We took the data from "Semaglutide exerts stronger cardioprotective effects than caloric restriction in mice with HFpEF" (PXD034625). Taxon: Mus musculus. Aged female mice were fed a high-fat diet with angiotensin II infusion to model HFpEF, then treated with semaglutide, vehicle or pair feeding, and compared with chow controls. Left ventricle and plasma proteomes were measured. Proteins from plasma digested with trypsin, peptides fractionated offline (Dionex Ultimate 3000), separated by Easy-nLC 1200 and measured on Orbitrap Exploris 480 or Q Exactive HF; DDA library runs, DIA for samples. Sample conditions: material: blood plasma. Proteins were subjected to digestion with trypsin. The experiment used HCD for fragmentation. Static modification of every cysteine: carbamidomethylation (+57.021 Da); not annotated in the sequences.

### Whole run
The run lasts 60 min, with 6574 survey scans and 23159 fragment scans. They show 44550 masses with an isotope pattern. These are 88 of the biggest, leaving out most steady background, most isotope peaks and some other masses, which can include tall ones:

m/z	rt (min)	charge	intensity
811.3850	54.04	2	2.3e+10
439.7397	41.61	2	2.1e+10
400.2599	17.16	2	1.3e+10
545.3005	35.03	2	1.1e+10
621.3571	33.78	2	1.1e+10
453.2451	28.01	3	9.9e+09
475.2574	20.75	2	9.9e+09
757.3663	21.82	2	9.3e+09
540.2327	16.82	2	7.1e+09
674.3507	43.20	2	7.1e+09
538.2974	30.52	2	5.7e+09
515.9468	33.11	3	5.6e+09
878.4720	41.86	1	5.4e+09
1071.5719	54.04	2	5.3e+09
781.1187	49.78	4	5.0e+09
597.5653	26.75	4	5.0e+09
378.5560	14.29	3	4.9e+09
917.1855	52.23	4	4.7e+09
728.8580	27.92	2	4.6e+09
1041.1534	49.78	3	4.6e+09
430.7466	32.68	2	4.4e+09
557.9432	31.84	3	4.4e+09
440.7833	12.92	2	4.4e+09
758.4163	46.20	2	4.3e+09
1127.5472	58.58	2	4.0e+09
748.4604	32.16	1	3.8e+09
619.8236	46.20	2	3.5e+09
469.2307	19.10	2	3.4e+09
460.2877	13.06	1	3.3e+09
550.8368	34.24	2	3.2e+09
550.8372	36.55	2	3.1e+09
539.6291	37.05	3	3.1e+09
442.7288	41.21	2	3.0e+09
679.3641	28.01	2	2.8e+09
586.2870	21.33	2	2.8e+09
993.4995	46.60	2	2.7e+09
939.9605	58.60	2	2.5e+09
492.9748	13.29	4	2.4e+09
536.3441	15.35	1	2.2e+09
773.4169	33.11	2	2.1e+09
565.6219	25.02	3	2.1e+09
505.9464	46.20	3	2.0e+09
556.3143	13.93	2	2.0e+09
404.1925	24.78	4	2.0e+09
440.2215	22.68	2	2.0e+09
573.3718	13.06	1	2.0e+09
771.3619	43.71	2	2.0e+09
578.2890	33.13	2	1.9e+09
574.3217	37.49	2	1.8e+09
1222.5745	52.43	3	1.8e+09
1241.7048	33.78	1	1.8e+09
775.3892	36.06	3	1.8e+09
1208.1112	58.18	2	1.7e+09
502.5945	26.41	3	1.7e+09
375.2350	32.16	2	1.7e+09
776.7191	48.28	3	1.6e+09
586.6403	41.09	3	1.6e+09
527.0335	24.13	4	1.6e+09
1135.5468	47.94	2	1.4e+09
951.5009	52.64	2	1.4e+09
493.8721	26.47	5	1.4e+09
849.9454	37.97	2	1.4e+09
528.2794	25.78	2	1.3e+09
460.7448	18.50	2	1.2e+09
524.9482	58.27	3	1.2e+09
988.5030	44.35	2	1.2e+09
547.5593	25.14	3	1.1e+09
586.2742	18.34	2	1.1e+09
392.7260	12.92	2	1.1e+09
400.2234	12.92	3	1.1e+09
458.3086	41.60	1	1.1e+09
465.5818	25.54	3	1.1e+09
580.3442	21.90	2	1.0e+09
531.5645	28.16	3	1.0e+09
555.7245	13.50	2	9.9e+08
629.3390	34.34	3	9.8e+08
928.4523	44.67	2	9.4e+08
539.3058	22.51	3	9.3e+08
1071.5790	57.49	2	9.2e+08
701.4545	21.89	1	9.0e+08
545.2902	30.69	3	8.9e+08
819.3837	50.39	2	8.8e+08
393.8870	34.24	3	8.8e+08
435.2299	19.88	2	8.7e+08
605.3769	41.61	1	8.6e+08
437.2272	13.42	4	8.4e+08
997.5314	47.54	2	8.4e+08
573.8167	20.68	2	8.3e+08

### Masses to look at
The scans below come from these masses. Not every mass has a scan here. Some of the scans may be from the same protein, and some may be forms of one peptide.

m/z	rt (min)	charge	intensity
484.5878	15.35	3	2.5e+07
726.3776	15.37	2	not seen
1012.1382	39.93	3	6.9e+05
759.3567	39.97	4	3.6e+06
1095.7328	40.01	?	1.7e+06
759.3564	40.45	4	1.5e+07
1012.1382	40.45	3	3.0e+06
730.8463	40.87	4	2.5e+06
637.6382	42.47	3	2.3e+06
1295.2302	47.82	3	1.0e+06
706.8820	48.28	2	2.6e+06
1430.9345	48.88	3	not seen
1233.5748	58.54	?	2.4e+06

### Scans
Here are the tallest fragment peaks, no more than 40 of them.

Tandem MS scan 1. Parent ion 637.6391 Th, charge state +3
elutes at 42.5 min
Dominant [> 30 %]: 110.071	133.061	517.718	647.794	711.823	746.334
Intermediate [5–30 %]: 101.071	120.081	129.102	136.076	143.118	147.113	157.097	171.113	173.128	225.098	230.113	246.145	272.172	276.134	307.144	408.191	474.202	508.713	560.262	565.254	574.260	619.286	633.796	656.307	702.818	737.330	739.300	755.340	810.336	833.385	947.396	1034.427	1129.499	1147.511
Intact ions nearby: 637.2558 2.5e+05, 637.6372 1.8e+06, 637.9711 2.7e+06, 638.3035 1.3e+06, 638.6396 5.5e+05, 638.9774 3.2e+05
Top hit: HSLGDNDAHSIFQSVGIN (99%)
From: Pregnancy zone protein (Pzp, Q61838)
Identified fragments: y1 = 133.061 | y2 = 246.145 | b2 = 225.098 | b7 = 739.300 | b8 = 810.336 | b9 = 947.396 | b9^2 = 474.202 | b10 = 1034.427 | b10^2 = 517.718 | b11 = 1147.511 | b11^2 = 574.260 | b12^2 = 647.794 | b13^2 = 711.823 | b14^2 = 755.340 | b16^2 = 833.385 | b10-18^2 = 508.713 | b11-18 = 1129.499 | b11-18^2 = 565.254 | b13-18^2 = 702.818 | b14-18^2 = 746.334 | int(VG-28) = 129.102 | int(LG-28) = 143.118 | int(VG) = 157.097 | int(LG) = 171.113 | int(FQ) = 276.134 | immonium Q = 101.071 | immonium H = 110.071 | immonium F = 120.081

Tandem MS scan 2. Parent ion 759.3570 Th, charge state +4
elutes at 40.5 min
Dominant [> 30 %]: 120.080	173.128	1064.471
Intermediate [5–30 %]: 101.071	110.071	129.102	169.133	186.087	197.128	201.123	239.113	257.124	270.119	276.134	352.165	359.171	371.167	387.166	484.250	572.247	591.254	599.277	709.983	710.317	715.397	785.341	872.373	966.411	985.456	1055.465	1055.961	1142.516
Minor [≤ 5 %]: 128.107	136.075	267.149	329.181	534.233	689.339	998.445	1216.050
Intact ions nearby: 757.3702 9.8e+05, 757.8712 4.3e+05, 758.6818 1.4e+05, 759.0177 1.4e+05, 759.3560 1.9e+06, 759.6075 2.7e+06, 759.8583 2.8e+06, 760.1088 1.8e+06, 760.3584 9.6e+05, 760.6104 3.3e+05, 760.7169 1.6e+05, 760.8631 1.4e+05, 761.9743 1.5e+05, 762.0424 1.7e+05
Top hit: TVQGAFFGVPVYKDHENCISGEDITHN (99%)
From: Pregnancy zone protein (Pzp, Q61838)
Identified fragments: y2 = 270.119 | y3 = 371.167 | y3^2 = 186.087 | y4 = 484.250 | y5 = 599.277 | y7 = 785.341 | y8 = 872.373 | y9 = 985.456 | y16^2 = 966.411 | y18^2 = 1064.471 | y18^3 = 709.983 | y20^2 = 1142.516 | y21^2 = 1216.050 | b2 = 201.123 | b3 = 329.181 | y18-18^2 = 1055.465 | y18-17^2 = 1055.961 | a2 = 173.128 | int(VP-28) = 169.133 | int(VP) = 197.128 | int(TH) = 239.113 | int(QGA) = 257.124 | int(GAF) = 276.134 | int(FFG) = 352.165 | immonium Q = 101.071 | immonium H = 110.071 | immonium F = 120.080 | immonium Y = 136.075 | y18^3 13C = 710.317

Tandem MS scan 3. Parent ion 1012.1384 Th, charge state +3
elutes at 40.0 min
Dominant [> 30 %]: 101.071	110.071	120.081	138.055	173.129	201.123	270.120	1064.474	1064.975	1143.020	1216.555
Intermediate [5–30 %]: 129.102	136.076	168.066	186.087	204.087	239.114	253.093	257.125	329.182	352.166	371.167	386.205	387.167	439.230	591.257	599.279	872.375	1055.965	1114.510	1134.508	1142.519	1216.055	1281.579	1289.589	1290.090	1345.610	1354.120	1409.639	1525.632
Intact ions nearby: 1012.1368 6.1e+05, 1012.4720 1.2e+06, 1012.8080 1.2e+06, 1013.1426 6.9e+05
The same neutral mass as scan 2, in a different charge state. Shared peaks include scan 2's y2, y3, y3^2, y5, y8, y18^2, y20^2 and y21^2.
Top hit: TVQGAFFGVPVYKDHENCISGEDITHN (90%)
From: Pregnancy zone protein (Pzp, Q61838)
Identified fragments: y2 = 270.120 | y3 = 371.167 | y3^2 = 186.087 | y5 = 599.279 | y8 = 872.375 | y13 = 1525.632 | y18^2 = 1064.474 | y20^2 = 1142.519 | y21^2 = 1216.055 | y22^2 = 1289.589 | b2 = 201.123 | b3 = 329.182 | b4 = 386.205 | y2-17 = 253.093 | y18-17^2 = 1055.965 | b5-18 = 439.230 | a2 = 173.129 | int(TH) = 239.114 | int(QGA) = 257.125 | int(FFG) = 352.166 | immonium Q = 101.071 | immonium H = 110.071 | immonium F = 120.081 | immonium Y = 136.076 | y18^2 13C = 1064.975 | y20^2 13C = 1143.020 | y22^2 13C = 1290.090

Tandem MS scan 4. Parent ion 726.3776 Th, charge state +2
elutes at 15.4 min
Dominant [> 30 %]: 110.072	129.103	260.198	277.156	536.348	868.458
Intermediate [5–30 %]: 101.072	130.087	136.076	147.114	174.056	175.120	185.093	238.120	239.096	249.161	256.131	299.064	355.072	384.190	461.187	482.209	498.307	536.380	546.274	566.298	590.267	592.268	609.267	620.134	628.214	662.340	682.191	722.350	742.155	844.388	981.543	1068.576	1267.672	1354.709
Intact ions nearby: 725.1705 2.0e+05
Top hit: PSAQSLPASDTHLK (99%)
From: Pregnancy zone protein (Pzp, Q61838)
Identified fragments: y1 = 147.114 | y2 = 260.198 | y4 = 498.307 | y8 = 868.458 | y9 = 981.543 | y10 = 1068.576 | y12 = 1267.672 | y13 = 1354.709 | b2 = 185.093 | b3 = 256.131 | b4 = 384.190 | y1-18 = 129.103 | y1-17 = 130.087 | b3-18 = 238.120 | b6-18 = 566.298 | int(PASDTH) = 609.267 | immonium Q = 101.072 | immonium H = 110.072

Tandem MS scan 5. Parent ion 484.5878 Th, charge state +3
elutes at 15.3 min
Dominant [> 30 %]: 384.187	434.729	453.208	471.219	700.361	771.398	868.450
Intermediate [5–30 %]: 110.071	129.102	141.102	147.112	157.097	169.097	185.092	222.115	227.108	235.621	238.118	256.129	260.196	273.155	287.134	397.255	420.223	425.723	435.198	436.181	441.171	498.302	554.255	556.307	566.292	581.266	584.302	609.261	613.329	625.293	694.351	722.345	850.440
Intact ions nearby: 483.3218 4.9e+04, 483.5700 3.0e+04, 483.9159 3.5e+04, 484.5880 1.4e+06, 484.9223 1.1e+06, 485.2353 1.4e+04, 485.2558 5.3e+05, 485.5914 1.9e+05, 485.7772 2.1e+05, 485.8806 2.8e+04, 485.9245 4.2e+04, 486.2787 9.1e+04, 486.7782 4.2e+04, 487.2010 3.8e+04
Same neutral mass as scan 4, in a different charge state and at about the same time. The peaks in common include that scan's b2, b3, b4, y1, y2, y4 and y8.
Top hit: PSAQSLPASDTHLK (99%)
From: Pregnancy zone protein (Pzp, Q61838)
Identified fragments: y1 = 147.112 | y2 = 260.196 | y3 = 397.255 | y4 = 498.302 | y5 = 613.329 | y6 = 700.361 | y7 = 771.398 | y8 = 868.450 | y8^2 = 434.729 | b2 = 185.092 | b3 = 256.129 | b4 = 384.187 | b5 = 471.219 | b6 = 584.302 | y1-18 = 129.102 | y8-18 = 850.440 | y8-18^2 = 425.723 | b3-18 = 238.118 | b5-18 = 453.208 | b6-18 = 566.292 | a2 = 157.097 | a6 = 556.307 | int(PA-28) = 141.102 | int(PA) = 169.097 | int(SAQ) = 287.134 | int(SDTH) = 441.171 | int(PASDTH) = 609.261 | immonium H = 110.071

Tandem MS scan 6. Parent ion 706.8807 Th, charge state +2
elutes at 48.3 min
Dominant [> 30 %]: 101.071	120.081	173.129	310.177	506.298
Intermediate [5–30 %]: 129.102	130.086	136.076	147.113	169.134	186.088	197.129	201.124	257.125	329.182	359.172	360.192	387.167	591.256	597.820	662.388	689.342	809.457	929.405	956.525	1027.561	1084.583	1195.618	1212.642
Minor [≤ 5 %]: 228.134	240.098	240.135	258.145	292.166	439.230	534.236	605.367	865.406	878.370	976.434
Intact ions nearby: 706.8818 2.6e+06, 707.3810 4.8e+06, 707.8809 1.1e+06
Top hit: TVQGAFFGVPVYK (99%)
From: Pregnancy zone protein (Pzp, Q61838)
Identified fragments: y1 = 147.113 | y2 = 310.177 | y4 = 506.298 | y5 = 605.367 | y6 = 662.388 | y7 = 809.457 | y8 = 956.525 | y9 = 1027.561 | y10 = 1084.583 | y11 = 1212.642 | b2 = 201.124 | b3 = 329.182 | y1-18 = 129.102 | y1-17 = 130.086 | y2-18 = 292.166 | y11-17 = 1195.618 | b5-18 = 439.230 | a2 = 173.129 | int(VP-28) = 169.134 | int(QG) = 186.088 | int(VP) = 197.129 | int(VQ) = 228.134 | int(QGA) = 257.125 | int(PVY) = 360.192 | immonium Q = 101.071 | immonium F = 120.081 | immonium Y = 136.076

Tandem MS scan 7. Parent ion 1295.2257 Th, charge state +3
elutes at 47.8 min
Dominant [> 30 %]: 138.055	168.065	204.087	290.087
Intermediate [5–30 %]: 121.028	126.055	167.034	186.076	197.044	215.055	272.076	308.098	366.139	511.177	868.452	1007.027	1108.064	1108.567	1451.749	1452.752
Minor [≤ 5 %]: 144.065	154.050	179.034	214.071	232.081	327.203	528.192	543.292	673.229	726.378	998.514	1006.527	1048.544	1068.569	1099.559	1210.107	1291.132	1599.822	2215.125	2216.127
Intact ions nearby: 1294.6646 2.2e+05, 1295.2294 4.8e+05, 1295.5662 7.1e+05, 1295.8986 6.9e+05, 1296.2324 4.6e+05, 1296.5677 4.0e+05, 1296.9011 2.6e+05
Top hit: VN[Glycan:HexNAc3Hex4NeuGc2]LSFPSAQSLPASDTHLK (90%)
From: Pregnancy zone protein (Pzp, Q61838)
Identified fragments: y8 = 868.452 | y10 = 1068.569 | y14 = 1451.749 | y14^2 = 726.378 | b3 = 327.203 | b5-18 = 543.292 | ox HexNAc fragment = 138.055 | ox HexNAc fragment = 144.065 | ox HexNAc-2H2O = 168.065 | ox HexNAc-H2O = 186.076 | ox HexNAc = 204.087 | ox NeuGc-H2O = 290.087 | ox NeuGc = 308.098 | ox HexHexNAc = 366.139 | ox Hex2HexNAc = 528.192 | Y0^2 = 1006.527 | Y1^2 = 1108.064 | Y1 = 2215.125 | Y0^2 13C = 1007.027 | y14 13C = 1452.752 | Y1 13C = 2216.127

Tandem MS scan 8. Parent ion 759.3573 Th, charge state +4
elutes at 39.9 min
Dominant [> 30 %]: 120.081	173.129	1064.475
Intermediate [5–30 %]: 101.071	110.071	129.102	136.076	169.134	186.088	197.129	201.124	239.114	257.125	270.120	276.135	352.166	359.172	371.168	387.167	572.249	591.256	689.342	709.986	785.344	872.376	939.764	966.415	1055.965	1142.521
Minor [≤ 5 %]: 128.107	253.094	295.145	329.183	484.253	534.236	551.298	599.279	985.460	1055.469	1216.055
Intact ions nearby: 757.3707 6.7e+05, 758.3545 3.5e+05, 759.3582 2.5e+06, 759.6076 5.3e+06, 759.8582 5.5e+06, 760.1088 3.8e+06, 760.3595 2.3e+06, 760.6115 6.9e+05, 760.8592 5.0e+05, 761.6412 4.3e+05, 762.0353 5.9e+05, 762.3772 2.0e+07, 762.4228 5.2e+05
The same precursor as scan 2. The peaks in common include that scan's y7, y8, y9, y16^2, y18^2, y18^3, y20^2 and y21^2.
Top hit: TVQGAFFGVPVYKDHENCISGEDITHN (99%)
From: Pregnancy zone protein (Pzp, Q61838)
Identified fragments: y2 = 270.120 | y3 = 371.168 | y3^2 = 186.088 | y4 = 484.253 | y5 = 599.279 | y7 = 785.344 | y8 = 872.376 | y9 = 985.460 | y16^2 = 966.415 | y18^2 = 1064.475 | y18^3 = 709.986 | y20^2 = 1142.521 | y21^2 = 1216.055 | b2 = 201.124 | b3 = 329.183 | y2-17 = 253.094 | y18-18^2 = 1055.469 | y18-17^2 = 1055.965 | a2 = 173.129 | int(VP-28) = 169.134 | int(VP) = 197.129 | int(TH) = 239.114 | int(QGA) = 257.125 | int(GAF) = 276.135 | int(FF) = 295.145 | int(FFG) = 352.166 | immonium Q = 101.071 | immonium H = 110.071 | immonium F = 120.081 | immonium Y = 136.076

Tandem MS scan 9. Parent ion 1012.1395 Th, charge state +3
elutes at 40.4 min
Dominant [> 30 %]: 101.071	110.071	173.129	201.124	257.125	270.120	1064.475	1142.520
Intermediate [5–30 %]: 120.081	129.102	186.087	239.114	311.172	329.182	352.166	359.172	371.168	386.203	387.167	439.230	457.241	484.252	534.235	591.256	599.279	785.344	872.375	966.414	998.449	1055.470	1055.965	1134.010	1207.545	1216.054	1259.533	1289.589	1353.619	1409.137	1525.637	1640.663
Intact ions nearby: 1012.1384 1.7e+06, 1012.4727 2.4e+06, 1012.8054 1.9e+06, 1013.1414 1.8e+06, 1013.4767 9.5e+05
The same neutral mass as scan 2, in a different charge state and at about the same time. Recurring here: that scan's y4, y5, y7, y8, y16^2, y18^2, y20^2 and y21^2.
Top hit: TVQGAFFGVPVYKDHENCISGEDITHN (99%)
From: Pregnancy zone protein (Pzp, Q61838)
Identified fragments: y2 = 270.120 | y3 = 371.168 | y3^2 = 186.087 | y4 = 484.252 | y5 = 599.279 | y7 = 785.344 | y8 = 872.375 | y11 = 1259.533 | y13 = 1525.637 | y14 = 1640.663 | y16^2 = 966.414 | y18^2 = 1064.475 | y20^2 = 1142.520 | y21^2 = 1216.054 | y22^2 = 1289.589 | y24^2 = 1353.619 | b2 = 201.124 | b3 = 329.182 | b4 = 386.203 | b5 = 457.241 | y18-18^2 = 1055.470 | y18-17^2 = 1055.965 | y20-17^2 = 1134.010 | y21-17^2 = 1207.545 | y25-17^2 = 1409.137 | b3-18 = 311.172 | b5-18 = 439.230 | a2 = 173.129 | int(TH) = 239.114 | int(QGA) = 257.125 | int(FFG) = 352.166 | immonium Q = 101.071 | immonium H = 110.071 | immonium F = 120.081

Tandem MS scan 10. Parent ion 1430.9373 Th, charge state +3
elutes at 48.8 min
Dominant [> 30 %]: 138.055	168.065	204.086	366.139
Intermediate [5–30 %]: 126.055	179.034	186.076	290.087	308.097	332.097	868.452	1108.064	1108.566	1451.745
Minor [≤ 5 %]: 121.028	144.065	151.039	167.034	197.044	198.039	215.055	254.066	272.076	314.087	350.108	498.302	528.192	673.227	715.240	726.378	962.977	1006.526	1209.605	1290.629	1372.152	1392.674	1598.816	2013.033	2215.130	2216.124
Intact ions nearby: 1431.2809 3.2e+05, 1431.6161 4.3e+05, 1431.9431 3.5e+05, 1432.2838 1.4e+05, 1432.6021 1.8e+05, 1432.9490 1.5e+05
Top hit: VNLSFPSAQSLPASDTHLK plus an N-glycan near 2278 Da; its composition is open, taking the precursor as the M+1 isotope peak (90%)
From: Pregnancy zone protein (Pzp, Q61838)
Identified fragments: y4 = 498.302 | y8 = 868.452 | y14 = 1451.745 | y14^2 = 726.378 | y15 = 1598.816 | ox HexNAc fragment = 138.055 | ox HexNAc fragment = 144.065 | ox HexNAc-2H2O = 168.065 | ox HexNAc-H2O = 186.076 | ox HexNAc = 204.086 | ox NeuGc-H2O = 290.087 | ox NeuGc = 308.097 | ox HexHexNAc = 366.139 | ox Hex2HexNAc = 528.192 | Y0^2 = 1006.526 | Y1^2 = 1108.064 | Y2^2 = 1209.605 | Y3^2 = 1290.629 | Y1 = 2215.130 | Y1^2 13C = 1108.566 | Y1 13C = 2216.124

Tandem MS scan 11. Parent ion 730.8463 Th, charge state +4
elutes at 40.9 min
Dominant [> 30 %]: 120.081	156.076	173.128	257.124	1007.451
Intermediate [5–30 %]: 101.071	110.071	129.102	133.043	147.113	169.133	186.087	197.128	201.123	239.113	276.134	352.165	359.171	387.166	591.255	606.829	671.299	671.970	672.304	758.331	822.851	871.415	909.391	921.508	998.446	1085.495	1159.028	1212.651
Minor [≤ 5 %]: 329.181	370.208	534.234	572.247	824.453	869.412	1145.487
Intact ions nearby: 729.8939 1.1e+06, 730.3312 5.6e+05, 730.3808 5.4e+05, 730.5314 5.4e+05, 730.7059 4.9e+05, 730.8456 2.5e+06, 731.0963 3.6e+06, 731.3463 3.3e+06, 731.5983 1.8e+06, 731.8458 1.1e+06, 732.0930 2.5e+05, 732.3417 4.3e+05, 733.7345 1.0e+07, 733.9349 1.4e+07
Against scan 3, this peptide measures about 114.04 Da lighter. Shared peaks include that scan's b2 and b3. Moved by the same mass, divided by the ion's charge: scan 3's y2 to 156.076 (y1 here), y3 to 257.124 (y2 here), y8 to 758.331 (y7 here), y18^2 to 1007.451 (y17^2 here), y20^2 to 1085.495 (y19^2 here).
Top hit: TVQGAFFGVPVYKDHENCISGEDITH (99%)
From: Pregnancy zone protein (Pzp, Q61838)
Identified fragments: y1 = 156.076 | y2 = 257.124 | y3 = 370.208 | y6 = 671.299 | y7 = 758.331 | y8 = 871.415 | y10 = 1145.487 | y15^2 = 909.391 | y17^2 = 1007.451 | y17^3 = 671.970 | y19^2 = 1085.495 | y20^2 = 1159.028 | b2 = 201.123 | b3 = 329.181 | y2-18 = 239.113 | y17-18^2 = 998.446 | a2 = 173.128 | int(VP-28) = 169.133 | int(QG) = 186.087 | int(VP) = 197.128 | int(GAF) = 276.134 | int(FFG) = 352.165 | immonium Q = 101.071 | immonium H = 110.071 | immonium F = 120.081 | immonium C(cam) = 133.043 | y17^3 13C = 672.304

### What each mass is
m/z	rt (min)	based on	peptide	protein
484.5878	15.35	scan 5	PSAQSLPASDTHLK	Pzp
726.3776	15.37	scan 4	PSAQSLPASDTHLK	Pzp
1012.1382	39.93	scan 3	TVQGAFFGVPVYKDHENCISGEDITHN	Pzp
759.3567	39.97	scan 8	TVQGAFFGVPVYKDHENCISGEDITHN	Pzp
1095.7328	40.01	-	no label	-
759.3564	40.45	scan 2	TVQGAFFGVPVYKDHENCISGEDITHN	Pzp
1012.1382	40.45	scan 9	TVQGAFFGVPVYKDHENCISGEDITHN	Pzp
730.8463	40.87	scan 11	TVQGAFFGVPVYKDHENCISGEDITH	Pzp
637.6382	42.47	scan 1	HSLGDNDAHSIFQSVGIN	Pzp
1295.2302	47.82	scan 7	VN[Glycan:HexNAc3Hex4NeuGc2]LSFPSAQSLPASDTHLK	Pzp
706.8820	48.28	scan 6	TVQGAFFGVPVYK	Pzp
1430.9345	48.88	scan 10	VNLSFPSAQSLPASDTHLK plus an N-glycan near 2278 Da; its composition is open, taking the precursor as the M+1 isotope peak	Pzp
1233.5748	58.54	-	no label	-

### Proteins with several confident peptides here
- Scans 1, 2, 3, 4, 5, 6, 7, 8, 9, 10 and 11: 6 peptides of Pregnancy zone protein (Pzp, Q61838). These scans cover residues 567-585, 625-651 and 659-676 of its 1495 residues.